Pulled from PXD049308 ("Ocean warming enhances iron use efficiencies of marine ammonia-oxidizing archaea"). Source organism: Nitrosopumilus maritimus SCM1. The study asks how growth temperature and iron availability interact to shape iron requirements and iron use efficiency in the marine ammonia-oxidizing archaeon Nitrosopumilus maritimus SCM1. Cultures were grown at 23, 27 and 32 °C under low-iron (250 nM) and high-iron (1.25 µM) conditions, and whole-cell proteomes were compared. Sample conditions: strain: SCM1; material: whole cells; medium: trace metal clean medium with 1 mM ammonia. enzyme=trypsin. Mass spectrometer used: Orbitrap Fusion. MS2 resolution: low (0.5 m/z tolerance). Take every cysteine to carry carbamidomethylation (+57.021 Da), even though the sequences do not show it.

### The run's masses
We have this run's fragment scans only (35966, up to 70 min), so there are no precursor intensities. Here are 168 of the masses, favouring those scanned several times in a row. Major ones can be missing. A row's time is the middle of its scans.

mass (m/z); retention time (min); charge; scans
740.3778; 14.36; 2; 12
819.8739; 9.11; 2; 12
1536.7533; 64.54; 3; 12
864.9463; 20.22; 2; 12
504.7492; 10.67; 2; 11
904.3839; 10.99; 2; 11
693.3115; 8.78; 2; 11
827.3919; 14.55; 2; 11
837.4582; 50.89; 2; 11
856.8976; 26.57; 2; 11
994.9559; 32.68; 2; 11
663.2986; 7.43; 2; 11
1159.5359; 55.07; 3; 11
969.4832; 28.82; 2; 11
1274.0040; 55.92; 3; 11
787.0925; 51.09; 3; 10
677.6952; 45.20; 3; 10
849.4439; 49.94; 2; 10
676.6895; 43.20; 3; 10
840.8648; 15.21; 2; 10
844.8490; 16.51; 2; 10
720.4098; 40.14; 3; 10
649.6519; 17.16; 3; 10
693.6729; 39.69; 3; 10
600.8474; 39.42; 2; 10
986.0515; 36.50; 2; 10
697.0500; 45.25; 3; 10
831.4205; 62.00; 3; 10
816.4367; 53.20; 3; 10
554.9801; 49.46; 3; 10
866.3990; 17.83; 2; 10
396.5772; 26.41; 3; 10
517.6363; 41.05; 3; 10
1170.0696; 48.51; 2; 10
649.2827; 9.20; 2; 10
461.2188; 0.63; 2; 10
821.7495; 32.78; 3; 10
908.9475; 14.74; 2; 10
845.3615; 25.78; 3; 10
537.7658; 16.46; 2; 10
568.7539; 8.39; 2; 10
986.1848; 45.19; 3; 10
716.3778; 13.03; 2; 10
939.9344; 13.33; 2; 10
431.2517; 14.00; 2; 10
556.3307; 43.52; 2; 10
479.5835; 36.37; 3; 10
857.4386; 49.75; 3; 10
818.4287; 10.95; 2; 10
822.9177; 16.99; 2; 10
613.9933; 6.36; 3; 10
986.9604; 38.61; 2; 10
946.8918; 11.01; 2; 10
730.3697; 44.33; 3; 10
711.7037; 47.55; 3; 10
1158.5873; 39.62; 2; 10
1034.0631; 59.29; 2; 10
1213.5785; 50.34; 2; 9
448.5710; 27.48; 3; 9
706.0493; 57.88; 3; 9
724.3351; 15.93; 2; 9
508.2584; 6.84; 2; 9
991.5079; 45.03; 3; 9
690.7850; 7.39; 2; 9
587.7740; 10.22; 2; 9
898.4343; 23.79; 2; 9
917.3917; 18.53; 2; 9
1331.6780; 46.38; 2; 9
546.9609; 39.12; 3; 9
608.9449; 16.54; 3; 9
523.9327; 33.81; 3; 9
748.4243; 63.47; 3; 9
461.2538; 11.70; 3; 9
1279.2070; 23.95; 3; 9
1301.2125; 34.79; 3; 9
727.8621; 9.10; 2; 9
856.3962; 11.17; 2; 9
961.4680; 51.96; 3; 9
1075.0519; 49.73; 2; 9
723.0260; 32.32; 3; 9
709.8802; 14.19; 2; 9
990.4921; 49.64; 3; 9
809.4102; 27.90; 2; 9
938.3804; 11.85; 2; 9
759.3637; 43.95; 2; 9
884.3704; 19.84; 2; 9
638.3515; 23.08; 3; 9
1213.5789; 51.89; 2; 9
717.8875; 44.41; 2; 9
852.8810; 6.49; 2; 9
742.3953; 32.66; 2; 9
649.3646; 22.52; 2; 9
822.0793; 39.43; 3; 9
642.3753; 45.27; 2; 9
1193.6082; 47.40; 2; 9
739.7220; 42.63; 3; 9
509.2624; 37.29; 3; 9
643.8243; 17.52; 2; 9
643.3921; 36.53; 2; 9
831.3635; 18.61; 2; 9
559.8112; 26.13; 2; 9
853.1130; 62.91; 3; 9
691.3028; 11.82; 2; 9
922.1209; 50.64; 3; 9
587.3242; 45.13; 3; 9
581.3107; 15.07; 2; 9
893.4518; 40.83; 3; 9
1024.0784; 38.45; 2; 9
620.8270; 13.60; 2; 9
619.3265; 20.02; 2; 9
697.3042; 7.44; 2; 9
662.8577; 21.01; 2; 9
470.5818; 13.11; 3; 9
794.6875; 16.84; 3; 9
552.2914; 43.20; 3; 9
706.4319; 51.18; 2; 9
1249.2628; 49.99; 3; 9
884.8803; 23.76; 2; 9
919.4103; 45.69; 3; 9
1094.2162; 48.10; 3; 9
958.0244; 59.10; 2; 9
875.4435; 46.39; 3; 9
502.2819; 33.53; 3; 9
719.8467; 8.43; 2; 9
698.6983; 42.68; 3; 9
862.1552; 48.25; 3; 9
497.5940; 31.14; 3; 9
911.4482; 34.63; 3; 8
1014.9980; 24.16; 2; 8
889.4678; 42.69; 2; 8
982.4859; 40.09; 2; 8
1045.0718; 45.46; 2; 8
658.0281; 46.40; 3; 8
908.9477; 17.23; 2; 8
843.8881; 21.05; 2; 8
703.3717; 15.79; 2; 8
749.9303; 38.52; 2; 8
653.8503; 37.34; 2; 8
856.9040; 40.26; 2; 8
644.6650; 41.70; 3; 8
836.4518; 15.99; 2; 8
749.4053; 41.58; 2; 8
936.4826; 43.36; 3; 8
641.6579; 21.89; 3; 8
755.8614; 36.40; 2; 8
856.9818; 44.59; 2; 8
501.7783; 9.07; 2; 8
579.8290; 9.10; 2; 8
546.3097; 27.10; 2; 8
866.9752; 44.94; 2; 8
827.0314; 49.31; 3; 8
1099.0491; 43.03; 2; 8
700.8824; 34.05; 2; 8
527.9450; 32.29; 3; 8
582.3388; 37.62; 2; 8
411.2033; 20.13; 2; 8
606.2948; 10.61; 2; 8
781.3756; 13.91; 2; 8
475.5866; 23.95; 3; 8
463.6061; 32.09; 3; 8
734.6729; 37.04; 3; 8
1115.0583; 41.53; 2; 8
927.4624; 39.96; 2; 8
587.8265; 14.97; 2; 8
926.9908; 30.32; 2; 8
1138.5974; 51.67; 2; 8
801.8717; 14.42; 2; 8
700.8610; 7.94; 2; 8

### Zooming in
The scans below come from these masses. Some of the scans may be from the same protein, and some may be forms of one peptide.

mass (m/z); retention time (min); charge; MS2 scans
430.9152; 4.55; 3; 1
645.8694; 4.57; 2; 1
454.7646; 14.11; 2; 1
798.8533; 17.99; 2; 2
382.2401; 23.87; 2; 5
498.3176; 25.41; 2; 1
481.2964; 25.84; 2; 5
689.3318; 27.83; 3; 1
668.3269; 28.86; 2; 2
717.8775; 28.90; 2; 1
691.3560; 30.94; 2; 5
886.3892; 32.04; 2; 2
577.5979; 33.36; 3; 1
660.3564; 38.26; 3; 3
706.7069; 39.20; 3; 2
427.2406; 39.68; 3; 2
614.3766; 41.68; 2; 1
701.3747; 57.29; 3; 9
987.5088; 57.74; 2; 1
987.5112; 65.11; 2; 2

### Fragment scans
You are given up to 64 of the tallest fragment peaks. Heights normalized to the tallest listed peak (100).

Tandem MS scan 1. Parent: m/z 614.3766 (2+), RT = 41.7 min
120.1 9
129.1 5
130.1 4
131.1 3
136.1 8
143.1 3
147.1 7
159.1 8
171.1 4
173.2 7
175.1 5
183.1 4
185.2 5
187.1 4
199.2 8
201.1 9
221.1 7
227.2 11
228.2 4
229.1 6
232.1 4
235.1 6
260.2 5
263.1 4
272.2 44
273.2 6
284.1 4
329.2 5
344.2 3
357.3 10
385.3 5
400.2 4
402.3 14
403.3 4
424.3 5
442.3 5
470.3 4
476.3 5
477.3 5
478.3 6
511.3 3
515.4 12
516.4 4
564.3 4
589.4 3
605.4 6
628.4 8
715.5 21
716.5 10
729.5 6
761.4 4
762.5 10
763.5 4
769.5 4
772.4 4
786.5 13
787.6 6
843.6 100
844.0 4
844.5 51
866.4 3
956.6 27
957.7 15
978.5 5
Best candidate: TGLIGASILGLGR
Est. probability: 99%
Assignments:
120.1 9 <none>
129.1 5 <none>
130.1 4 <none>
131.1 3 <none>
136.1 8 <none>
143.1 3 <none>
147.1 7 <none>
159.1 8 <b2>
171.1 4 <none>
173.2 7 <none>
175.1 5 <y1>
183.1 4 <none>
185.2 5 <none>
187.1 4 <none>
199.2 8 <none>
201.1 9 <none>
221.1 7 <none>
227.2 11 <none>
228.2 4 <none>
229.1 6 <none>
232.1 4 <y2>
235.1 6 <none>
260.2 5 <none>
263.1 4 <none>
272.2 44 <b3>
273.2 6 <none>
284.1 4 <none>
329.2 5 <none>
344.2 3 <none>
357.3 10 <a4>
385.3 5 <none>
400.2 4 <none>
402.3 14 <y4>
403.3 4 <y4 M+1>
424.3 5 <b5-H2O>
442.3 5 <b5>
470.3 4 <none>
476.3 5 <none>
477.3 5 <none>
478.3 6 <none>
511.3 3 <none>
515.4 12 <y5>
516.4 4 <y5 M+1>
564.3 4 <none>
589.4 3 <none>
605.4 6 <parent-H2O++>
628.4 8 <y6>
715.5 21 <y7>
716.5 10 <y7 M+1>
729.5 6 <none>
761.4 4 <none>
762.5 10 <none>
763.5 4 <none>
769.5 4 <y8-NH3>
772.4 4 <none>
786.5 13 <y8>
787.6 6 <y8 M+1>
843.6 100 <y9>
844.0 4 <none>
844.5 51 <none>
866.4 3 <none>
956.6 27 <y10>
957.7 15 <y10 M+1>
978.5 5 <none>

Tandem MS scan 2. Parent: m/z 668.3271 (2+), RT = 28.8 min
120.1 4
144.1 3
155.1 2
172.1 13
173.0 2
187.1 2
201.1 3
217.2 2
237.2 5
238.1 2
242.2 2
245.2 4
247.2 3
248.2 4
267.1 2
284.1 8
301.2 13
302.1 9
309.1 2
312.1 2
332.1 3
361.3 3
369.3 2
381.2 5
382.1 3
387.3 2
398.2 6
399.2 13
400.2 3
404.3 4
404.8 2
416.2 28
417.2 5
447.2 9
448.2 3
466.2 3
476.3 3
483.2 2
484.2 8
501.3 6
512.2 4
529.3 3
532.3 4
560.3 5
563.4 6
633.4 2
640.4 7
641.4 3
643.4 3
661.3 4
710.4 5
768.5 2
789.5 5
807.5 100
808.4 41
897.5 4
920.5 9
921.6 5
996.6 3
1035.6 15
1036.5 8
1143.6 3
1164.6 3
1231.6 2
Best candidate: NGEDIPFSDLTK
Est. probability: 99%
Assignments:
120.1 4 <imm(F)>
144.1 3 <a2>
155.1 2 <b2-NH3>
172.1 13 <b2>
173.0 2 <none>
187.1 2 <none>
201.1 3 <none>
217.2 2 <none>
237.2 5 <none>
238.1 2 <none>
242.2 2 <none>
245.2 4 <none>
247.2 3 <none>
248.2 4 <y2>
267.1 2 <none>
284.1 8 <b3-NH3>
301.2 13 <b3>
302.1 9 <none>
309.1 2 <none>
312.1 2 <none>
332.1 3 <none>
361.3 3 <y3>
369.3 2 <none>
381.2 5 <none>
382.1 3 <none>
387.3 2 <none>
398.2 6 <b4-H2O>
399.2 13 <b4-NH3>
400.2 3 <b4-NH3 M+1>
404.3 4 <y7++>
404.8 2 <none>
416.2 28 <b4>
417.2 5 <b4 M+1>
447.2 9 <none>
448.2 3 <none>
466.2 3 <none>
476.3 3 <y4>
483.2 2 <none>
484.2 8 <none>
501.3 6 <a5>
512.2 4 <b5-NH3>
529.3 3 <b5>
532.3 4 <none>
560.3 5 <none>
563.4 6 <y5>
633.4 2 <none>
640.4 7 <none>
641.4 3 <none>
643.4 3 <none>
661.3 4 <none>
710.4 5 <y6>
768.5 2 <none>
789.5 5 <y7-H2O>
807.5 100 <y7>
808.4 41 <y7 M+1>
897.5 4 <none>
920.5 9 <y8>
921.6 5 <y8 M+1>
996.6 3 <none>
1035.6 15 <y9>
1036.5 8 <y9 M+1>
1143.6 3 <none>
1164.6 3 <y10>
1231.6 2 <none>

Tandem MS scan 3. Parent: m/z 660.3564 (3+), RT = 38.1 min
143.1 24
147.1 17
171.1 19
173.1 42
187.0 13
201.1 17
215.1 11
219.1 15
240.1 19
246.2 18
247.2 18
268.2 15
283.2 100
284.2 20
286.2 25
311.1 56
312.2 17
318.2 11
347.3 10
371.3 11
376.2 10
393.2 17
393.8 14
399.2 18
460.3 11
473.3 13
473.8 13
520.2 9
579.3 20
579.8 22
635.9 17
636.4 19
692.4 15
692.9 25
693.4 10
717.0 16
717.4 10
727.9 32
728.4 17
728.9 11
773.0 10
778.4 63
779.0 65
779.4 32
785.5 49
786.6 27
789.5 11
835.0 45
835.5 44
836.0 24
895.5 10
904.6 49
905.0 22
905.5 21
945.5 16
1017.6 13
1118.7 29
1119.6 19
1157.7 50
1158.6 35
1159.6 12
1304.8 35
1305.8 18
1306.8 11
Best candidate: YFITAIIPDAREDEVVK
Est. probability: 99%
Assignments:
143.1 24 <none>
147.1 17 <y1>
171.1 19 <none>
173.1 42 <y3++>
187.0 13 <none>
201.1 17 <none>
215.1 11 <none>
219.1 15 <none>
240.1 19 <none>
246.2 18 <y2>
247.2 18 <none>
268.2 15 <none>
283.2 100 <a2>
284.2 20 <none>
286.2 25 <none>
311.1 56 <b2>
312.2 17 <none>
318.2 11 <none>
347.3 10 <none>
371.3 11 <none>
376.2 10 <none>
393.2 17 <none>
393.8 14 <none>
399.2 18 <none>
460.3 11 <b8++>
473.3 13 <y8++>
473.8 13 <none>
520.2 9 <none>
579.3 20 <y10++>
579.8 22 <none>
635.9 17 <y11++>
636.4 19 <none>
692.4 15 <y12++>
692.9 25 <none>
693.4 10 <none>
717.0 16 <none>
717.4 10 <none>
727.9 32 <y13++>
728.4 17 <none>
728.9 11 <none>
773.0 10 <none>
778.4 63 <y14++>
779.0 65 <none>
779.4 32 <none>
785.5 49 <none>
786.6 27 <none>
789.5 11 <none>
835.0 45 <y15++>
835.5 44 <none>
836.0 24 <none>
895.5 10 <none>
904.6 49 <none>
905.0 22 <none>
905.5 21 <none>
945.5 16 <y8>
1017.6 13 <none>
1118.7 29 <none>
1119.6 19 <none>
1157.7 50 <y10>
1158.6 35 <y10 M+1>
1159.6 12 <none>
1304.8 35 <none>
1305.8 18 <none>
1306.8 11 <none>

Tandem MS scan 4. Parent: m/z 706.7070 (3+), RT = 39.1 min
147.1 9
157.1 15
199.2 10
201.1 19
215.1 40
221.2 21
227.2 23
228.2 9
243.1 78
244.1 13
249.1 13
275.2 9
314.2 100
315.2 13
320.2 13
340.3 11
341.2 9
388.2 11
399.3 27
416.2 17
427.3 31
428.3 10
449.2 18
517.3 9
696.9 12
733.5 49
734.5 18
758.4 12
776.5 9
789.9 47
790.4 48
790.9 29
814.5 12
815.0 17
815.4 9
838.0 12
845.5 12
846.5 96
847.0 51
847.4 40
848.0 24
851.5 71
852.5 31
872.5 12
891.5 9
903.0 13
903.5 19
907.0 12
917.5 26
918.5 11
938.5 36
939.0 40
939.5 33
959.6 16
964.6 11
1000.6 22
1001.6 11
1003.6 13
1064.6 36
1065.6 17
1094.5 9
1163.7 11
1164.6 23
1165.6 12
Best candidate: IEAILGENDVM[Oxidation]AISEELKK
Est. probability: 99%
Assignments:
147.1 9 <y1>
157.1 15 <none>
199.2 10 <none>
201.1 19 <none>
215.1 40 <a2>
221.2 21 <none>
227.2 23 <none>
228.2 9 <none>
243.1 78 <b2>
244.1 13 <none>
249.1 13 <none>
275.2 9 <y2>
314.2 100 <b3>
315.2 13 <none>
320.2 13 <none>
340.3 11 <none>
341.2 9 <none>
388.2 11 <y3>
399.3 27 <a4>
416.2 17 <none>
427.3 31 <b4>
428.3 10 <b4 M+1>
449.2 18 <none>
517.3 9 <y4>
696.9 12 <y12++>
733.5 49 <y6>
734.5 18 <y6 M+1>
758.4 12 <none>
776.5 9 <none>
789.9 47 <y14++>
790.4 48 <none>
790.9 29 <none>
814.5 12 <none>
815.0 17 <none>
815.4 9 <none>
838.0 12 <none>
845.5 12 <none>
846.5 96 <y7 or y15++>
847.0 51 <none>
847.4 40 <none>
848.0 24 <none>
851.5 71 <none>
852.5 31 <none>
872.5 12 <none>
891.5 9 <none>
903.0 13 <none>
903.5 19 <y16++>
907.0 12 <none>
917.5 26 <y8>
918.5 11 <y8 M+1>
938.5 36 <y17++>
939.0 40 <none>
939.5 33 <none>
959.6 16 <none>
964.6 11 <none>
1000.6 22 <none>
1001.6 11 <none>
1003.6 13 <none>
1064.6 36 <y9>
1065.6 17 <y9 M+1>
1094.5 9 <none>
1163.7 11 <y10>
1164.6 23 <none>
1165.6 12 <none>

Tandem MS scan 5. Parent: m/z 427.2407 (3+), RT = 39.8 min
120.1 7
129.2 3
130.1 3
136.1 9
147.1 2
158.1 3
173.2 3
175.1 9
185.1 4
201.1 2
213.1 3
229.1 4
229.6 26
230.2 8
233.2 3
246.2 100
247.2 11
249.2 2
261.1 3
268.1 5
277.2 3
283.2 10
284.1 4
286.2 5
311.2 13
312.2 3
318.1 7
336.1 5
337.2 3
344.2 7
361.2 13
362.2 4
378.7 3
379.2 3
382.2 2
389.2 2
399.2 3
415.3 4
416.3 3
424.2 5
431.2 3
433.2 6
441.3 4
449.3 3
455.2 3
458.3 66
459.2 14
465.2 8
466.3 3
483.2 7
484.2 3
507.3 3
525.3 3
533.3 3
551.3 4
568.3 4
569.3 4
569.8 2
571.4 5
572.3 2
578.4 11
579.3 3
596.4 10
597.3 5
Against scan 3, the neutral mass is about 699.35 Da lighter. Shared peaks include that scan's b2. Moved by the same mass, divided by the ion's charge: that scan's y8 to 246.2 (y2 here), y10 to 458.3 (y4 here), y10++ to 229.6 (y4++ here).
Best candidate: YFITAIIPDAR
Est. probability: 99%
Assignments:
120.1 7 <imm(F)>
129.2 3 <none>
130.1 3 <none>
136.1 9 <imm(Y)>
147.1 2 <none>
158.1 3 <none>
173.2 3 <none>
175.1 9 <y1>
185.1 4 <none>
201.1 2 <none>
213.1 3 <none>
229.1 4 <none>
229.6 26 <y4++>
230.2 8 <none>
233.2 3 <none>
246.2 100 <y2>
247.2 11 <none>
249.2 2 <none>
261.1 3 <none>
268.1 5 <none>
277.2 3 <none>
283.2 10 <a2>
284.1 4 <none>
286.2 5 <none>
311.2 13 <b2>
312.2 3 <none>
318.1 7 <none>
336.1 5 <none>
337.2 3 <none>
344.2 7 <none>
361.2 13 <y3>
362.2 4 <y3 M+1>
378.7 3 <none>
379.2 3 <none>
382.2 2 <none>
389.2 2 <none>
399.2 3 <none>
415.3 4 <none>
416.3 3 <none>
424.2 5 <b3>
431.2 3 <none>
433.2 6 <none>
441.3 4 <none>
449.3 3 <none>
455.2 3 <none>
458.3 66 <y4>
459.2 14 <y4 M+1>
465.2 8 <none>
466.3 3 <none>
483.2 7 <none>
484.2 3 <none>
507.3 3 <none>
525.3 3 <b4>
533.3 3 <none>
551.3 4 <none>
568.3 4 <none>
569.3 4 <none>
569.8 2 <none>
571.4 5 <y5>
572.3 2 <y5 M+1>
578.4 11 <b5-H2O>
579.3 3 <b5-H2O M+1>
596.4 10 <b5>
597.3 5 <b5 M+1>

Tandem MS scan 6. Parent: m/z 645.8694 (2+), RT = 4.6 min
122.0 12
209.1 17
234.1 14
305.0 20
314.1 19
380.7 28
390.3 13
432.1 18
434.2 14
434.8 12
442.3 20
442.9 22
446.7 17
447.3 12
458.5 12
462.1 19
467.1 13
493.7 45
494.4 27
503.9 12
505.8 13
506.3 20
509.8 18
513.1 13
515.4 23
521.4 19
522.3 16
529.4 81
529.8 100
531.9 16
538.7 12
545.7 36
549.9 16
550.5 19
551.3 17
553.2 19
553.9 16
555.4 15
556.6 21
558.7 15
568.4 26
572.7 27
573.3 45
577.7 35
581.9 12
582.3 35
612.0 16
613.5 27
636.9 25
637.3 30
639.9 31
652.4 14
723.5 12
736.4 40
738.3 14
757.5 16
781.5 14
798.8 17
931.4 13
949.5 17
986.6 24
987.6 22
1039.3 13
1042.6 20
Best candidate: GKRPAPEIHASK
Est. probability: 99%
Assignments:
122.0 12 <none>
209.1 17 <none>
234.1 14 <y2>
305.0 20 <y3>
314.1 19 <none>
380.7 28 <none>
390.3 13 <none>
432.1 18 <none>
434.2 14 <none>
434.8 12 <none>
442.3 20 <y4>
442.9 22 <none>
446.7 17 <none>
447.3 12 <none>
458.5 12 <none>
462.1 19 <none>
467.1 13 <none>
493.7 45 <b9++>
494.4 27 <none>
503.9 12 <none>
505.8 13 <none>
506.3 20 <none>
509.8 18 <none>
513.1 13 <none>
515.4 23 <none>
521.4 19 <none>
522.3 16 <none>
529.4 81 <none>
529.8 100 <b10++>
531.9 16 <none>
538.7 12 <none>
545.7 36 <none>
549.9 16 <none>
550.5 19 <none>
551.3 17 <none>
553.2 19 <none>
553.9 16 <none>
555.4 15 <y5>
556.6 21 <none>
558.7 15 <none>
568.4 26 <none>
572.7 27 <none>
573.3 45 <b11++>
577.7 35 <none>
581.9 12 <none>
582.3 35 <none>
612.0 16 <none>
613.5 27 <none>
636.9 25 <parent-H2O++>
637.3 30 <none>
639.9 31 <none>
652.4 14 <none>
723.5 12 <none>
736.4 40 <b7>
738.3 14 <none>
757.5 16 <none>
781.5 14 <y7>
798.8 17 <none>
931.4 13 <none>
949.5 17 <y9>
986.6 24 <b9>
987.6 22 <none>
1039.3 13 <none>
1042.6 20 <none>

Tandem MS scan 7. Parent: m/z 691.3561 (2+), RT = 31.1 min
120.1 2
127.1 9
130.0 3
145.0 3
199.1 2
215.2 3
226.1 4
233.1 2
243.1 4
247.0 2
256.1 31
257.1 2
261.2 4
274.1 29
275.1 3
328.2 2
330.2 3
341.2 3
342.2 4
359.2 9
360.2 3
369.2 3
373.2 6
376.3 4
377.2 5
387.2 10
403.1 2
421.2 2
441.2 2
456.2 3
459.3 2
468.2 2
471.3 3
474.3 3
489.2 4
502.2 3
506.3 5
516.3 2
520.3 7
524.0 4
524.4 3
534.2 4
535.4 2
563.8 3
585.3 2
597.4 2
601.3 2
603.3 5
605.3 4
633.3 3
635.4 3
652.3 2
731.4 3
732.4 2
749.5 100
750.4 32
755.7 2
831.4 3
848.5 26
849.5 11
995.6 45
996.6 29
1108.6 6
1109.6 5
Best candidate: GSEIFVPQFTEK
Est. probability: 99%
Assignments:
120.1 2 <imm(F)>
127.1 9 <b2-H2O>
130.0 3 <y1-NH3>
145.0 3 <b2>
199.1 2 <none>
215.2 3 <none>
226.1 4 <none>
233.1 2 <none>
243.1 4 <none>
247.0 2 <none>
256.1 31 <b3-H2O>
257.1 2 <none>
261.2 4 <none>
274.1 29 <b3>
275.1 3 <none>
328.2 2 <none>
330.2 3 <none>
341.2 3 <none>
342.2 4 <none>
359.2 9 <a4 or y3-H2O>
360.2 3 <none>
369.2 3 <b4-H2O>
373.2 6 <none>
376.3 4 <none>
377.2 5 <y3>
387.2 10 <b4>
403.1 2 <none>
421.2 2 <none>
441.2 2 <none>
456.2 3 <none>
459.3 2 <none>
468.2 2 <none>
471.3 3 <none>
474.3 3 <none>
489.2 4 <none>
502.2 3 <none>
506.3 5 <none>
516.3 2 <b5-H2O>
520.3 7 <none>
524.0 4 <none>
524.4 3 <y4>
534.2 4 <b5>
535.4 2 <none>
563.8 3 <none>
585.3 2 <none>
597.4 2 <none>
601.3 2 <none>
603.3 5 <none>
605.3 4 <a6>
633.3 3 <b6>
635.4 3 <y5-NH3>
652.3 2 <y5>
731.4 3 <y6-H2O>
732.4 2 <none>
749.5 100 <y6>
750.4 32 <y6 M+1>
755.7 2 <none>
831.4 3 <y7-NH3>
848.5 26 <y7>
849.5 11 <y7 M+1>
995.6 45 <y8>
996.6 29 <y8 M+1>
1108.6 6 <y9>
1109.6 5 <y9 M+1>

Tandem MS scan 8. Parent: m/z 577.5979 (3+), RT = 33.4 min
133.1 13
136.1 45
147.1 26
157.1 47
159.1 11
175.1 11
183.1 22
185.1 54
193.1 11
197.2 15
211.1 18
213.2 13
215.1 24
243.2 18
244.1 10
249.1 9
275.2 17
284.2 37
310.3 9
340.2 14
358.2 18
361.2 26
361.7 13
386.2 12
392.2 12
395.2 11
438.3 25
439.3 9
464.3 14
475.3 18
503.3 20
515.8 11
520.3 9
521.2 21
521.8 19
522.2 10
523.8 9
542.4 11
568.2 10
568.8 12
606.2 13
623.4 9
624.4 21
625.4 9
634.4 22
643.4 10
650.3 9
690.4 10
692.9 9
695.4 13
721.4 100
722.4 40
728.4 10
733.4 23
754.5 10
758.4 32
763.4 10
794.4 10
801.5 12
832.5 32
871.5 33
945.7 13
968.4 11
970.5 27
Best candidate: EIDYLESCPWYQK
Est. probability: 99%
Assignments:
133.1 13 <none>
136.1 45 <imm(Y)>
147.1 26 <y1>
157.1 47 <none>
159.1 11 <imm(W)>
175.1 11 <none>
183.1 22 <none>
185.1 54 <none>
193.1 11 <none>
197.2 15 <none>
211.1 18 <none>
213.2 13 <none>
215.1 24 <a2>
243.2 18 <b2>
244.1 10 <none>
249.1 9 <none>
275.2 17 <y2>
284.2 37 <none>
310.3 9 <none>
340.2 14 <b3-H2O>
358.2 18 <b3>
361.2 26 <y5++>
361.7 13 <none>
386.2 12 <none>
392.2 12 <none>
395.2 11 <none>
438.3 25 <y3>
439.3 9 <y3 M+1>
464.3 14 <none>
475.3 18 <none>
503.3 20 <none>
515.8 11 <none>
520.3 9 <none>
521.2 21 <b4>
521.8 19 <none>
522.2 10 <none>
523.8 9 <none>
542.4 11 <none>
568.2 10 <none>
568.8 12 <none>
606.2 13 <none>
623.4 9 <none>
624.4 21 <y4>
625.4 9 <y4 M+1>
634.4 22 <b5>
643.4 10 <none>
650.3 9 <none>
690.4 10 <none>
692.9 9 <none>
695.4 13 <none>
721.4 100 <y5>
722.4 40 <y5 M+1>
728.4 10 <none>
733.4 23 <none>
754.5 10 <none>
758.4 32 <none>
763.4 10 <b6>
794.4 10 <none>
801.5 12 <y12++>
832.5 32 <none>
871.5 33 <none>
945.7 13 <none>
968.4 11 <y7>
970.5 27 <none>

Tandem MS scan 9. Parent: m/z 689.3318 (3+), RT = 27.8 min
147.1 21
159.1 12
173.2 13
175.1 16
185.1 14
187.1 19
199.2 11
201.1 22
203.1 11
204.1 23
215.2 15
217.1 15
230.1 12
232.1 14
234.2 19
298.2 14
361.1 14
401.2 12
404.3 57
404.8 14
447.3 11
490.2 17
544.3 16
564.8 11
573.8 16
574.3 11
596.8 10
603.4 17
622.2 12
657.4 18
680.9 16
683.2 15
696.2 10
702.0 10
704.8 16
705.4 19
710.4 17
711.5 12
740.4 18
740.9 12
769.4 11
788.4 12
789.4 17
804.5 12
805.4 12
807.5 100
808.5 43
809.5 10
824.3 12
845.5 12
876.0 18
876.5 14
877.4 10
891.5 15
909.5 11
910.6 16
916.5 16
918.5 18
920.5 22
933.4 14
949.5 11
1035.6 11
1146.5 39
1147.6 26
Compared with scan 2, this peptide measures about 730.33 Da heavier. Recurring here: scan 2's y6, y7, y7++, y8 and y9. Moved by the same mass: that scan's b4 to 1146.5 (b10 here).
Best candidate: CAEELKNGEDIPFSDLTK
Est. probability: 99%
Assignments:
147.1 21 <y1>
159.1 12 <none>
173.2 13 <none>
175.1 16 <none>
185.1 14 <none>
187.1 19 <none>
199.2 11 <none>
201.1 22 <none>
203.1 11 <none>
204.1 23 <a2>
215.2 15 <none>
217.1 15 <none>
230.1 12 <none>
232.1 14 <b2>
234.2 19 <none>
298.2 14 <none>
361.1 14 <b3>
401.2 12 <none>
404.3 57 <y7++>
404.8 14 <none>
447.3 11 <none>
490.2 17 <b4>
544.3 16 <none>
564.8 11 <b10-H2O++>
573.8 16 <b10++>
574.3 11 <none>
596.8 10 <none>
603.4 17 <none>
622.2 12 <none>
657.4 18 <none>
680.9 16 <none>
683.2 15 <none>
696.2 10 <none>
702.0 10 <none>
704.8 16 <none>
705.4 19 <none>
710.4 17 <y6>
711.5 12 <none>
740.4 18 <none>
740.9 12 <none>
769.4 11 <none>
788.4 12 <none>
789.4 17 <none>
804.5 12 <none>
805.4 12 <none>
807.5 100 <y7>
808.5 43 <y7 M+1>
809.5 10 <none>
824.3 12 <none>
845.5 12 <b7>
876.0 18 <none>
876.5 14 <none>
877.4 10 <none>
891.5 15 <none>
909.5 11 <none>
910.6 16 <none>
916.5 16 <none>
918.5 18 <none>
920.5 22 <y8>
933.4 14 <none>
949.5 11 <none>
1035.6 11 <y9>
1146.5 39 <b10>
1147.6 26 <b10 M+1>

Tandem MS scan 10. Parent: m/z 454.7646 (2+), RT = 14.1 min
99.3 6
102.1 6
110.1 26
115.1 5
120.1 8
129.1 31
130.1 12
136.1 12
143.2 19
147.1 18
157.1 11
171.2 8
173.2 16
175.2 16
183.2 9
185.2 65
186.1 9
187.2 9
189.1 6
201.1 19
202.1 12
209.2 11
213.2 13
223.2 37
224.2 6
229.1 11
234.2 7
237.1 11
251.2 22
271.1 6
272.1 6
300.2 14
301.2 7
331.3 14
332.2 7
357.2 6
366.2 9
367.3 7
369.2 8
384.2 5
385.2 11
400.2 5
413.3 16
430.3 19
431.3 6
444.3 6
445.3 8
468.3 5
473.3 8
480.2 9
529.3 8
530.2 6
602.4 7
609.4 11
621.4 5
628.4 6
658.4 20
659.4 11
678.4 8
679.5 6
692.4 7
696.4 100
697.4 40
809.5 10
Best candidate: VISSTFVR
Est. probability: 99%
Assignments:
99.3 6 <none>
102.1 6 <none>
110.1 26 <none>
115.1 5 <none>
120.1 8 <imm(F)>
129.1 31 <none>
130.1 12 <none>
136.1 12 <none>
143.2 19 <none>
147.1 18 <none>
157.1 11 <y1-H2O>
171.2 8 <none>
173.2 16 <none>
175.2 16 <y1>
183.2 9 <none>
185.2 65 <a2>
186.1 9 <none>
187.2 9 <none>
189.1 6 <none>
201.1 19 <none>
202.1 12 <none>
209.2 11 <none>
213.2 13 <b2>
223.2 37 <none>
224.2 6 <none>
229.1 11 <none>
234.2 7 <none>
237.1 11 <none>
251.2 22 <none>
271.1 6 <none>
272.1 6 <none>
300.2 14 <b3>
301.2 7 <none>
331.3 14 <none>
332.2 7 <none>
357.2 6 <none>
366.2 9 <none>
367.3 7 <none>
369.2 8 <b4-H2O>
384.2 5 <none>
385.2 11 <none>
400.2 5 <none>
413.3 16 <none>
430.3 19 <none>
431.3 6 <none>
444.3 6 <none>
445.3 8 <none>
468.3 5 <none>
473.3 8 <none>
480.2 9 <none>
529.3 8 <none>
530.2 6 <none>
602.4 7 <none>
609.4 11 <y5>
621.4 5 <none>
628.4 6 <none>
658.4 20 <none>
659.4 11 <none>
678.4 8 <y6-H2O>
679.5 6 <none>
692.4 7 <none>
696.4 100 <y6>
697.4 40 <y6 M+1>
809.5 10 <y7>

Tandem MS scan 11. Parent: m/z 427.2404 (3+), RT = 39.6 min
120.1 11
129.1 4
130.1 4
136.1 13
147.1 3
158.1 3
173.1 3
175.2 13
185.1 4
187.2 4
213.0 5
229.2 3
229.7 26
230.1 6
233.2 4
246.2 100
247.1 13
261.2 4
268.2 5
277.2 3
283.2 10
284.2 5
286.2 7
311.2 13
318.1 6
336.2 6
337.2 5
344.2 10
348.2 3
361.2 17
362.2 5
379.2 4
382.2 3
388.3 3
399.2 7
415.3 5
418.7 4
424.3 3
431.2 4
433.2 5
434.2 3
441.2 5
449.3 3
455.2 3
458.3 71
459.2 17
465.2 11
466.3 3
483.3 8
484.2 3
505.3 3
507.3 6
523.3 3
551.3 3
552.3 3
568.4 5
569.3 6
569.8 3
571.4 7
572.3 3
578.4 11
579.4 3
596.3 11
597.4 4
The same precursor as scan 5 and at about the same time. Recurring here: scan 5's b3, b5, y1, y2, y3, y4, y4++ and y5.
Best candidate: YFITAIIPDAR
Est. probability: 99%
Assignments:
120.1 11 <imm(F)>
129.1 4 <none>
130.1 4 <none>
136.1 13 <imm(Y)>
147.1 3 <none>
158.1 3 <none>
173.1 3 <none>
175.2 13 <y1>
185.1 4 <none>
187.2 4 <none>
213.0 5 <none>
229.2 3 <none>
229.7 26 <y4++>
230.1 6 <none>
233.2 4 <none>
246.2 100 <y2>
247.1 13 <none>
261.2 4 <none>
268.2 5 <none>
277.2 3 <none>
283.2 10 <a2>
284.2 5 <none>
286.2 7 <none>
311.2 13 <b2>
318.1 6 <none>
336.2 6 <none>
337.2 5 <none>
344.2 10 <y3-NH3>
348.2 3 <none>
361.2 17 <y3>
362.2 5 <y3 M+1>
379.2 4 <none>
382.2 3 <none>
388.3 3 <none>
399.2 7 <none>
415.3 5 <none>
418.7 4 <none>
424.3 3 <b3>
431.2 4 <none>
433.2 5 <none>
434.2 3 <none>
441.2 5 <none>
449.3 3 <none>
455.2 3 <none>
458.3 71 <y4>
459.2 17 <y4 M+1>
465.2 11 <none>
466.3 3 <none>
483.3 8 <none>
484.2 3 <none>
505.3 3 <none>
507.3 6 <none>
523.3 3 <none>
551.3 3 <none>
552.3 3 <none>
568.4 5 <none>
569.3 6 <none>
569.8 3 <none>
571.4 7 <y5>
572.3 3 <y5 M+1>
578.4 11 <b5-H2O>
579.4 3 <b5-H2O M+1>
596.3 11 <b5>
597.4 4 <b5 M+1>

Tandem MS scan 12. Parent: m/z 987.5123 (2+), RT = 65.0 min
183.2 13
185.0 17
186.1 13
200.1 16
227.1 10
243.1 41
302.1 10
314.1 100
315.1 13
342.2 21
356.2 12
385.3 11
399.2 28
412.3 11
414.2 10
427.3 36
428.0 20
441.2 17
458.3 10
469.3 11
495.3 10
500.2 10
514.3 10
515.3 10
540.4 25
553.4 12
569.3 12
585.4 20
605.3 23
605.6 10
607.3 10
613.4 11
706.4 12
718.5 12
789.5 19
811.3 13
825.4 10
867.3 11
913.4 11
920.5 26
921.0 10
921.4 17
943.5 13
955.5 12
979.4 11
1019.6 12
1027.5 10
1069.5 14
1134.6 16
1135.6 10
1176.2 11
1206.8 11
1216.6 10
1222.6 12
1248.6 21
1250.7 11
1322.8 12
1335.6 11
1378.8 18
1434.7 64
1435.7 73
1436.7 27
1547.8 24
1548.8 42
Compared with scan 4, this peptide measures about 144.09 Da lighter. The peaks in common include scan 4's b2, b3 and b4. Shifted by that mass: scan 4's y9 to 920.5 (y8 here), y10 to 1019.6 (y9 here).
Best candidate: IEAILGENDVMAISEELK
Est. probability: 99%
Assignments:
183.2 13 <none>
185.0 17 <none>
186.1 13 <none>
200.1 16 <none>
227.1 10 <none>
243.1 41 <b2>
302.1 10 <none>
314.1 100 <b3>
315.1 13 <none>
342.2 21 <none>
356.2 12 <none>
385.3 11 <none>
399.2 28 <a4>
412.3 11 <none>
414.2 10 <none>
427.3 36 <b4>
428.0 20 <none>
441.2 17 <none>
458.3 10 <none>
469.3 11 <none>
495.3 10 <none>
500.2 10 <none>
514.3 10 <none>
515.3 10 <none>
540.4 25 <b5>
553.4 12 <none>
569.3 12 <a6>
585.4 20 <none>
605.3 23 <y5>
605.6 10 <none>
607.3 10 <none>
613.4 11 <none>
706.4 12 <none>
718.5 12 <y6>
789.5 19 <y7>
811.3 13 <none>
825.4 10 <none>
867.3 11 <none>
913.4 11 <none>
920.5 26 <y8>
921.0 10 <none>
921.4 17 <none>
943.5 13 <none>
955.5 12 <b9>
979.4 11 <none>
1019.6 12 <y9>
1027.5 10 <none>
1069.5 14 <none>
1134.6 16 <y10>
1135.6 10 <y10 M+1>
1176.2 11 <none>
1206.8 11 <none>
1216.6 10 <none>
1222.6 12 <none>
1248.6 21 <y11>
1250.7 11 <none>
1322.8 12 <none>
1335.6 11 <none>
1378.8 18 <none>
1434.7 64 <y13>
1435.7 73 <none>
1436.7 27 <none>
1547.8 24 <y14>
1548.8 42 <none>

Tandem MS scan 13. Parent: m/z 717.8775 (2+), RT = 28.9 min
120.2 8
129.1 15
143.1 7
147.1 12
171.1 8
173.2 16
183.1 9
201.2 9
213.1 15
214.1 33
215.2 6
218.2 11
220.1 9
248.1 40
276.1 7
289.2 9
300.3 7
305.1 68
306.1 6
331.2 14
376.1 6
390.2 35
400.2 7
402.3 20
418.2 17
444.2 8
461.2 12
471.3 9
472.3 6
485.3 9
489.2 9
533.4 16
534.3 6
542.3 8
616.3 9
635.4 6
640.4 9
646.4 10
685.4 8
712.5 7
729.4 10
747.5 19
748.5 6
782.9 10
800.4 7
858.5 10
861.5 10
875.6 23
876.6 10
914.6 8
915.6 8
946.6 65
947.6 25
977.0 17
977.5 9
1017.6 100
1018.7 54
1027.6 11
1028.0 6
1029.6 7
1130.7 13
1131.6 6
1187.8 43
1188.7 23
Best candidate: SCGIAAQTIMLAAK
Est. probability: 99%
Assignments:
120.2 8 <none>
129.1 15 <y1-H2O>
143.1 7 <none>
147.1 12 <y1>
171.1 8 <none>
173.2 16 <none>
183.1 9 <none>
201.2 9 <y2-NH3>
213.1 15 <none>
214.1 33 <none>
215.2 6 <none>
218.2 11 <y2>
220.1 9 <a2>
248.1 40 <b2>
276.1 7 <none>
289.2 9 <y3>
300.3 7 <none>
305.1 68 <b3>
306.1 6 <none>
331.2 14 <none>
376.1 6 <none>
390.2 35 <a4>
400.2 7 <b4-H2O>
402.3 20 <y4>
418.2 17 <b4>
444.2 8 <none>
461.2 12 <a5>
471.3 9 <b5-H2O>
472.3 6 <none>
485.3 9 <none>
489.2 9 <b5>
533.4 16 <y5>
534.3 6 <y5 M+1>
542.3 8 <b6-H2O>
616.3 9 <none>
635.4 6 <none>
640.4 9 <none>
646.4 10 <y6>
685.4 8 <none>
712.5 7 <none>
729.4 10 <y7-H2O>
747.5 19 <y7>
748.5 6 <y7 M+1>
782.9 10 <none>
800.4 7 <none>
858.5 10 <y8-NH3>
861.5 10 <none>
875.6 23 <y8>
876.6 10 <y8 M+1>
914.6 8 <none>
915.6 8 <none>
946.6 65 <y9>
947.6 25 <y9 M+1>
977.0 17 <none>
977.5 9 <none>
1017.6 100 <y10>
1018.7 54 <y10 M+1>
1027.6 11 <none>
1028.0 6 <none>
1029.6 7 <none>
1130.7 13 <y11>
1131.6 6 <y11 M+1>
1187.8 43 <y12>
1188.7 23 <y12 M+1>

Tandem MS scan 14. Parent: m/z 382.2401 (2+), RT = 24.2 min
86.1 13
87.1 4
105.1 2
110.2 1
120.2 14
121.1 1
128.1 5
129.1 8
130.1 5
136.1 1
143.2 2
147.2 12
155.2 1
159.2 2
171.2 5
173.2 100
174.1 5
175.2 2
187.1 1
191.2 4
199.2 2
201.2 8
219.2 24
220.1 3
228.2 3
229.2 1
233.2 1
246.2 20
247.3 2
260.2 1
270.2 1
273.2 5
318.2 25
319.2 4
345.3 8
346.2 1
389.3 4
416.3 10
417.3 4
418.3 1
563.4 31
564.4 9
Best candidate: SIFAVVK
Est. probability: 99%
Assignments:
86.1 13 <imm(L/I)>
87.1 4 <none>
105.1 2 <none>
110.2 1 <none>
120.2 14 <imm(F)>
121.1 1 <none>
128.1 5 <none>
129.1 8 <y1-H2O>
130.1 5 <none>
136.1 1 <none>
143.2 2 <none>
147.2 12 <y1>
155.2 1 <none>
159.2 2 <none>
171.2 5 <none>
173.2 100 <a2>
174.1 5 <none>
175.2 2 <none>
187.1 1 <none>
191.2 4 <none>
199.2 2 <none>
201.2 8 <b2>
219.2 24 <none>
220.1 3 <none>
228.2 3 <y2-H2O>
229.2 1 <none>
233.2 1 <none>
246.2 20 <y2>
247.3 2 <none>
260.2 1 <none>
270.2 1 <none>
273.2 5 <none>
318.2 25 <none>
319.2 4 <none>
345.3 8 <y3>
346.2 1 <none>
389.3 4 <none>
416.3 10 <y4>
417.3 4 <none>
418.3 1 <none>
563.4 31 <y5>
564.4 9 <y5 M+1>

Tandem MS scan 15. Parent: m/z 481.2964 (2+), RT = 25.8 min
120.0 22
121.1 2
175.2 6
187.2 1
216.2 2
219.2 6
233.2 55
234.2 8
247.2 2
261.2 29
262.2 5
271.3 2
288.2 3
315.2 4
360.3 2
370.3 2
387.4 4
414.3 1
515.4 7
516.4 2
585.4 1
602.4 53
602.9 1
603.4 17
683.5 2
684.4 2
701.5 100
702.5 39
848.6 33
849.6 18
Best candidate: IFVSQVLR
Est. probability: 99%
Assignments:
120.0 22 <imm(F)>
121.1 2 <none>
175.2 6 <y1>
187.2 1 <none>
216.2 2 <none>
219.2 6 <none>
233.2 55 <a2>
234.2 8 <none>
247.2 2 <none>
261.2 29 <b2>
262.2 5 <none>
271.3 2 <none>
288.2 3 <y2>
315.2 4 <none>
360.3 2 <b3>
370.3 2 <none>
387.4 4 <y3>
414.3 1 <none>
515.4 7 <y4>
516.4 2 <y4 M+1>
585.4 1 <none>
602.4 53 <y5>
602.9 1 <none>
603.4 17 <none>
683.5 2 <y6-H2O>
684.4 2 <none>
701.5 100 <y6>
702.5 39 <y6 M+1>
848.6 33 <y7>
849.6 18 <y7 M+1>

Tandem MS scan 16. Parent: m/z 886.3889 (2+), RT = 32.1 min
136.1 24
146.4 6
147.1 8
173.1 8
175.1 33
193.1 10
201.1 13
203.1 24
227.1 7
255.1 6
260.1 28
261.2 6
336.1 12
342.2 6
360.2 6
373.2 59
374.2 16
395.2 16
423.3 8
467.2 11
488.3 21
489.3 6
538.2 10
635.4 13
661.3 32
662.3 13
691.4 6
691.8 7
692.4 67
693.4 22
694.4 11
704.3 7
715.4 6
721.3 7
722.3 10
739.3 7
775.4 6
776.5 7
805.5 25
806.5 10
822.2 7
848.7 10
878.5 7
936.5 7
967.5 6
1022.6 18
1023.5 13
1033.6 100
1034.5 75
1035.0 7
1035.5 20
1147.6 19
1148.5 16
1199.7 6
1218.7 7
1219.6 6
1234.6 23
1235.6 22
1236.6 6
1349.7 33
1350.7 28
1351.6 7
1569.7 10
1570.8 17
Best candidate: AMGYDSNPMIGFDPEK
Est. probability: 99%
Assignments:
136.1 24 <imm(Y)>
146.4 6 <none>
147.1 8 <y1>
173.1 8 <none>
175.1 33 <a2>
193.1 10 <none>
201.1 13 <none>
203.1 24 <b2>
227.1 7 <none>
255.1 6 <none>
260.1 28 <b3>
261.2 6 <none>
336.1 12 <none>
342.2 6 <none>
360.2 6 <none>
373.2 59 <y3>
374.2 16 <y3 M+1>
395.2 16 <a4>
423.3 8 <b4>
467.2 11 <none>
488.3 21 <y4>
489.3 6 <y4 M+1>
538.2 10 <b5>
635.4 13 <y5>
661.3 32 <none>
662.3 13 <none>
691.4 6 <none>
691.8 7 <none>
692.4 67 <y6>
693.4 22 <y6 M+1>
694.4 11 <none>
704.3 7 <none>
715.4 6 <none>
721.3 7 <b7-H2O>
722.3 10 <b7-NH3>
739.3 7 <b7>
775.4 6 <none>
776.5 7 <y14-H2O++>
805.5 25 <y7>
806.5 10 <y7 M+1>
822.2 7 <none>
848.7 10 <none>
878.5 7 <none>
936.5 7 <y8>
967.5 6 <b9>
1022.6 18 <none>
1023.5 13 <none>
1033.6 100 <y9>
1034.5 75 <y9 M+1>
1035.0 7 <none>
1035.5 20 <none>
1147.6 19 <y10>
1148.5 16 <y10 M+1>
1199.7 6 <none>
1218.7 7 <none>
1219.6 6 <none>
1234.6 23 <y11>
1235.6 22 <y11 M+1>
1236.6 6 <none>
1349.7 33 <y12>
1350.7 28 <y12 M+1>
1351.6 7 <none>
1569.7 10 <y14>
1570.8 17 <none>

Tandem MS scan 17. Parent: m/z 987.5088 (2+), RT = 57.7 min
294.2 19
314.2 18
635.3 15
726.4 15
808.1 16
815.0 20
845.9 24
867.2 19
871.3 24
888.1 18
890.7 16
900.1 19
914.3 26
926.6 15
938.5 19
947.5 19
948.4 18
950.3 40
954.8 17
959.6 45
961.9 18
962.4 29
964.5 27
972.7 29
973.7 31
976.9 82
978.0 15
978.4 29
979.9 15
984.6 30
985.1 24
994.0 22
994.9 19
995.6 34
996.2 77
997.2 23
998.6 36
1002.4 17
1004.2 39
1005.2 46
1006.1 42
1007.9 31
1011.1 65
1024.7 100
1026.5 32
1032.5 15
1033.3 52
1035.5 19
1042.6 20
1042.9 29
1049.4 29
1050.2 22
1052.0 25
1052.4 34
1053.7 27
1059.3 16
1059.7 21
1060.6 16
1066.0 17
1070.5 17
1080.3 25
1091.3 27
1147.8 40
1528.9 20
Best candidate: IEAILGENDVMAISEELK
Est. probability: 60%
Next best: something unlisted, 40%
Assignments:
294.2 19 <none>
314.2 18 <b3>
635.3 15 <none>
726.4 15 <b7>
808.1 16 <none>
815.0 20 <none>
845.9 24 <none>
867.2 19 <none>
871.3 24 <none>
888.1 18 <none>
890.7 16 <none>
900.1 19 <none>
914.3 26 <none>
926.6 15 <none>
938.5 19 <b9-NH3>
947.5 19 <none>
948.4 18 <none>
950.3 40 <none>
954.8 17 <none>
959.6 45 <none>
961.9 18 <none>
962.4 29 <none>
964.5 27 <none>
972.7 29 <none>
973.7 31 <none>
976.9 82 <none>
978.0 15 <none>
978.4 29 <parent-H2O++>
979.9 15 <none>
984.6 30 <none>
985.1 24 <none>
994.0 22 <none>
994.9 19 <none>
995.6 34 <none>
996.2 77 <none>
997.2 23 <none>
998.6 36 <none>
1002.4 17 <none>
1004.2 39 <none>
1005.2 46 <none>
1006.1 42 <none>
1007.9 31 <none>
1011.1 65 <none>
1024.7 100 <none>
1026.5 32 <none>
1032.5 15 <none>
1033.3 52 <none>
1035.5 19 <none>
1042.6 20 <none>
1042.9 29 <none>
1049.4 29 <none>
1050.2 22 <none>
1052.0 25 <none>
1052.4 34 <none>
1053.7 27 <none>
1059.3 16 <none>
1059.7 21 <none>
1060.6 16 <none>
1066.0 17 <none>
1070.5 17 <none>
1080.3 25 <none>
1091.3 27 <none>
1147.8 40 <none>
1528.9 20 <none>

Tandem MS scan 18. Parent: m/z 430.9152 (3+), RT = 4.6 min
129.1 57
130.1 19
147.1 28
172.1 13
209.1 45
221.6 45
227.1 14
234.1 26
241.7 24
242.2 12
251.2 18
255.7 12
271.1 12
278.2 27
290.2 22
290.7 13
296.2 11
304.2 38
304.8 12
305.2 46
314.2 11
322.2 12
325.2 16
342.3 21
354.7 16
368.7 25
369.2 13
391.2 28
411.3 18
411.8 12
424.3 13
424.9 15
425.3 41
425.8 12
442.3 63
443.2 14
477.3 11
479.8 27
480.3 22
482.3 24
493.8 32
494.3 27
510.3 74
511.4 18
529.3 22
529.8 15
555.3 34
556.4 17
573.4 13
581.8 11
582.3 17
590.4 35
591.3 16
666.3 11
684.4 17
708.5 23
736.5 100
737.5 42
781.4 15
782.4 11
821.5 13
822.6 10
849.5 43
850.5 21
The same neutral mass as scan 6, at another charge and at about the same time. Shared peaks include that scan's b7, b9++, b10++, y2, y3, y4, y5 and y7.
Best candidate: GKRPAPEIHASK
Est. probability: 99%
Assignments:
129.1 57 <y1-H2O>
130.1 19 <none>
147.1 28 <y1>
172.1 13 <none>
209.1 45 <none>
221.6 45 <y4++>
227.1 14 <none>
234.1 26 <y2>
241.7 24 <none>
242.2 12 <none>
251.2 18 <none>
255.7 12 <none>
271.1 12 <none>
278.2 27 <none>
290.2 22 <none>
290.7 13 <none>
296.2 11 <none>
304.2 38 <b6++>
304.8 12 <none>
305.2 46 <y3>
314.2 11 <a3>
322.2 12 <none>
325.2 16 <b3-NH3>
342.3 21 <b3>
354.7 16 <none>
368.7 25 <b7++>
369.2 13 <none>
391.2 28 <y7++>
411.3 18 <a4>
411.8 12 <none>
424.3 13 <y4-H2O>
424.9 15 <none>
425.3 41 <none>
425.8 12 <none>
442.3 63 <y4>
443.2 14 <y4 M+1>
477.3 11 <none>
479.8 27 <none>
480.3 22 <none>
482.3 24 <a5>
493.8 32 <b9++>
494.3 27 <none>
510.3 74 <b5>
511.4 18 <b5 M+1>
529.3 22 <b10++>
529.8 15 <none>
555.3 34 <y5>
556.4 17 <y5 M+1>
573.4 13 <none>
581.8 11 <none>
582.3 17 <none>
590.4 35 <none>
591.3 16 <none>
666.3 11 <none>
684.4 17 <y6>
708.5 23 <none>
736.5 100 <b7>
737.5 42 <b7 M+1>
781.4 15 <y7>
782.4 11 <none>
821.5 13 <none>
822.6 10 <none>
849.5 43 <b8>
850.5 21 <b8 M+1>

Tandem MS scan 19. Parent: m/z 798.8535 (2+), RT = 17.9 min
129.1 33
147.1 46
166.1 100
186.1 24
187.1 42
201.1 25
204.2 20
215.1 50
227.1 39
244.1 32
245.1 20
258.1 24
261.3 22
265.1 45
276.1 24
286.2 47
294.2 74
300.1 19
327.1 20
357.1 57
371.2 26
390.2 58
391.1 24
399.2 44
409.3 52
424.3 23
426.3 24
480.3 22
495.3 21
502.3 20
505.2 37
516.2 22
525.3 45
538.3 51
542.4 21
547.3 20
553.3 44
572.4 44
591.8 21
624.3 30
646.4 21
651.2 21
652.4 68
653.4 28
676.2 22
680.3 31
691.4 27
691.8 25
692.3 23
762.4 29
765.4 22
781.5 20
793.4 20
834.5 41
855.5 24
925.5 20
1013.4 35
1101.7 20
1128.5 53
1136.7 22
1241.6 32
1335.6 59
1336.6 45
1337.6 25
Best candidate: AVDIATDTEGEETVM[Oxidation]
Est. probability: 90%
Assignments:
129.1 33 <none>
147.1 46 <none>
166.1 100 <y1>
186.1 24 <none>
187.1 42 <none>
201.1 25 <none>
204.2 20 <none>
215.1 50 <none>
227.1 39 <none>
244.1 32 <none>
245.1 20 <none>
258.1 24 <a3>
261.3 22 <none>
265.1 45 <y2>
276.1 24 <none>
286.2 47 <b3>
294.2 74 <none>
300.1 19 <none>
327.1 20 <none>
357.1 57 <none>
371.2 26 <a4>
390.2 58 <none>
391.1 24 <none>
399.2 44 <b4>
409.3 52 <none>
424.3 23 <none>
426.3 24 <none>
480.3 22 <none>
495.3 21 <y4>
502.3 20 <none>
505.2 37 <none>
516.2 22 <none>
525.3 45 <none>
538.3 51 <none>
542.4 21 <none>
547.3 20 <none>
553.3 44 <b6-H2O>
572.4 44 <none>
591.8 21 <none>
624.3 30 <y5>
646.4 21 <none>
651.2 21 <none>
652.4 68 <none>
653.4 28 <none>
676.2 22 <none>
680.3 31 <none>
691.4 27 <none>
691.8 25 <none>
692.3 23 <none>
762.4 29 <none>
765.4 22 <none>
781.5 20 <none>
793.4 20 <none>
834.5 41 <none>
855.5 24 <none>
925.5 20 <none>
1013.4 35 <none>
1101.7 20 <none>
1128.5 53 <none>
1136.7 22 <none>
1241.6 32 <none>
1335.6 59 <none>
1336.6 45 <none>
1337.6 25 <none>

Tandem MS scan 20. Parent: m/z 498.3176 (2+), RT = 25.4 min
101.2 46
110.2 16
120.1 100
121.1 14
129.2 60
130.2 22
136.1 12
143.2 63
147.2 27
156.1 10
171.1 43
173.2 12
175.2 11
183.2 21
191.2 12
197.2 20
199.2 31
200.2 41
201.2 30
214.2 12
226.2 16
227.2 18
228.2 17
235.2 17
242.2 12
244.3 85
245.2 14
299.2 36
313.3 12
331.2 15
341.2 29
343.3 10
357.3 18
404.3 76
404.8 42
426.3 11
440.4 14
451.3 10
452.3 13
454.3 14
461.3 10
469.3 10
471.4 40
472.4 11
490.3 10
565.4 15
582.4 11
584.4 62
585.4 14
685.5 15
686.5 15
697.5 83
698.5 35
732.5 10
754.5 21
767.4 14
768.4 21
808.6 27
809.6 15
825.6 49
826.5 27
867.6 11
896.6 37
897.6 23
Best candidate: VAQLINLPK
Est. probability: 99%
Assignments:
101.2 46 <none>
110.2 16 <none>
120.1 100 <none>
121.1 14 <none>
129.2 60 <y1-H2O>
130.2 22 <none>
136.1 12 <none>
143.2 63 <a2>
147.2 27 <y1>
156.1 10 <none>
171.1 43 <b2>
173.2 12 <none>
175.2 11 <none>
183.2 21 <none>
191.2 12 <none>
197.2 20 <none>
199.2 31 <none>
200.2 41 <none>
201.2 30 <none>
214.2 12 <none>
226.2 16 <y2-H2O>
227.2 18 <y2-NH3>
228.2 17 <none>
235.2 17 <none>
242.2 12 <none>
244.3 85 <y2>
245.2 14 <none>
299.2 36 <b3>
313.3 12 <none>
331.2 15 <none>
341.2 29 <none>
343.3 10 <none>
357.3 18 <y3>
404.3 76 <none>
404.8 42 <none>
426.3 11 <none>
440.4 14 <none>
451.3 10 <none>
452.3 13 <none>
454.3 14 <y4-NH3>
461.3 10 <none>
469.3 10 <none>
471.4 40 <y4>
472.4 11 <y4 M+1>
490.3 10 <none>
565.4 15 <none>
582.4 11 <none>
584.4 62 <y5>
585.4 14 <y5 M+1>
685.5 15 <none>
686.5 15 <none>
697.5 83 <y6>
698.5 35 <y6 M+1>
732.5 10 <none>
754.5 21 <none>
767.4 14 <none>
768.4 21 <none>
808.6 27 <y7-NH3>
809.6 15 <y7-NH3 M+1>
825.6 49 <y7>
826.5 27 <y7 M+1>
867.6 11 <none>
896.6 37 <y8>
897.6 23 <y8 M+1>

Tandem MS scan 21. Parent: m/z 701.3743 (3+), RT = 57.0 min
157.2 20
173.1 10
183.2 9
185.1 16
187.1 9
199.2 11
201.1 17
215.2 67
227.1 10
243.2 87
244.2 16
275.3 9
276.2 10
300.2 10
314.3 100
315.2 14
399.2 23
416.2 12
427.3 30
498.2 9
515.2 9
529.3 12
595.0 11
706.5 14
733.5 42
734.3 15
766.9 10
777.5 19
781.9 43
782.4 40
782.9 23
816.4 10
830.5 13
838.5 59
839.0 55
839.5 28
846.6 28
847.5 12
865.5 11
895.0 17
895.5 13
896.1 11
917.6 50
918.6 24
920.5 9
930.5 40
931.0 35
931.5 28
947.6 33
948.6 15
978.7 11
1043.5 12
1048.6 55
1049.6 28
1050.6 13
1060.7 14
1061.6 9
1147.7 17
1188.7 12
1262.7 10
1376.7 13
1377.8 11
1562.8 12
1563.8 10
Relative to scan 4, the neutral mass is about 16.00 Da lighter. The peaks in common include scan 4's b2, b3, b4, y2, y6 and y8. Moved by the same mass, divided by the ion's charge: scan 4's y9 to 1048.6, y10 to 1147.7, y14++ to 781.9, y16++ to 895.0, y17++ to 930.5.
Best candidate: IEAILGENDVMAISEELKK
Est. probability: 99%
Assignments:
157.2 20 <none>
173.1 10 <none>
183.2 9 <none>
185.1 16 <none>
187.1 9 <none>
199.2 11 <none>
201.1 17 <none>
215.2 67 <a2>
227.1 10 <none>
243.2 87 <b2>
244.2 16 <none>
275.3 9 <y2>
276.2 10 <none>
300.2 10 <none>
314.3 100 <b3>
315.2 14 <none>
399.2 23 <none>
416.2 12 <none>
427.3 30 <b4>
498.2 9 <none>
515.2 9 <none>
529.3 12 <none>
595.0 11 <none>
706.5 14 <none>
733.5 42 <y6>
734.3 15 <y6 M+1>
766.9 10 <none>
777.5 19 <none>
781.9 43 <y14++>
782.4 40 <none>
782.9 23 <none>
816.4 10 <none>
830.5 13 <none>
838.5 59 <y15++>
839.0 55 <none>
839.5 28 <none>
846.6 28 <y7>
847.5 12 <y7 M+1>
865.5 11 <none>
895.0 17 <y16++>
895.5 13 <none>
896.1 11 <none>
917.6 50 <y8>
918.6 24 <y8 M+1>
920.5 9 <none>
930.5 40 <y17++>
931.0 35 <none>
931.5 28 <none>
947.6 33 <none>
948.6 15 <none>
978.7 11 <b18++>
1043.5 12 <none>
1048.6 55 <y9>
1049.6 28 <y9 M+1>
1050.6 13 <none>
1060.7 14 <none>
1061.6 9 <none>
1147.7 17 <y10>
1188.7 12 <none>
1262.7 10 <y11>
1376.7 13 <y12>
1377.8 11 <y12 M+1>
1562.8 12 <y14>
1563.8 10 <y14 M+1>

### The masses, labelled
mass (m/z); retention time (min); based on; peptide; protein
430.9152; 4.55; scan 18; GKRPAPEIHASK; Nitrogen regulatory protein P-II (A9A354)
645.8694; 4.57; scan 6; GKRPAPEIHASK; Nitrogen regulatory protein P-II (A9A354)
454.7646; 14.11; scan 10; VISSTFVR; NurA domain-containing protein (A9A1F9)
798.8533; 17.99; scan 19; AVDIATDTEGEETVM[Oxidation]; Nitrogen regulatory protein P-II (A9A354)
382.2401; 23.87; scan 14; SIFAVVK; Hemerythrin-like domain-containing protein (A9A2L0)
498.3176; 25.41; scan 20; VAQLINLPK; Nitroreductase (A9A2R5)
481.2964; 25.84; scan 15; IFVSQVLR; Nitrogen regulatory protein P-II (A9A354)
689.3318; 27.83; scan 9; CAEELKNGEDIPFSDLTK; Hemerythrin-like domain-containing protein (A9A2L0)
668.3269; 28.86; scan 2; NGEDIPFSDLTK; Hemerythrin-like domain-containing protein (A9A2L0)
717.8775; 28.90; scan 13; SCGIAAQTIMLAAK; Nitroreductase (A9A2R5)
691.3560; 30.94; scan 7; GSEIFVPQFTEK; Nitrogen regulatory protein P-II (A9A354)
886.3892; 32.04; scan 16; AMGYDSNPMIGFDPEK; Nitroreductase (A9A2R5)
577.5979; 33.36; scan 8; EIDYLESCPWYQK; Hemerythrin-like domain-containing protein (A9A2L0)
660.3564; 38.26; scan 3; YFITAIIPDAREDEVVK; Nitrogen regulatory protein P-II (A9A354)
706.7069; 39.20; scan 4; IEAILGENDVM[Oxidation]AISEELKK; Nitrogen regulatory protein P-II (A9A354)
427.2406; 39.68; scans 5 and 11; YFITAIIPDAR; Nitrogen regulatory protein P-II (A9A354)
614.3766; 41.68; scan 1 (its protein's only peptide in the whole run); TGLIGASILGLGR; Phosphate transport system permease protein (A9A191) (rests on one peptide)
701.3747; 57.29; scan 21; IEAILGENDVMAISEELKK; Nitrogen regulatory protein P-II (A9A354)
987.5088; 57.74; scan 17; IEAILGENDVMAISEELK (uncertain); Nitrogen regulatory protein P-II (A9A354), if the peptide is right
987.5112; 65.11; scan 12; IEAILGENDVMAISEELK; Nitrogen regulatory protein P-II (A9A354)

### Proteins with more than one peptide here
- Scans 2, 8, 9 and 14: 4 peptides of Hemerythrin-like domain-containing protein (Nmar_1353, A9A2L0). These scans cover residues 24-41, 154-160 and 168-180 of its 180 residues.
- Scans 3, 4, 5, 6, 7, 11, 12, 15, 18, 19 and 21: 8 peptides of Nitrogen regulatory protein P-II (Nmar_0587, A9A354). These scans cover residues 4-22, 37-77 and 88-110 of its 110 residues. Scan 17 may belong here too.
- Scans 13, 16 and 20: 3 peptides of Nitroreductase (Nmar_1696, A9A2R5). These scans cover residues 140-178 of its 213 residues.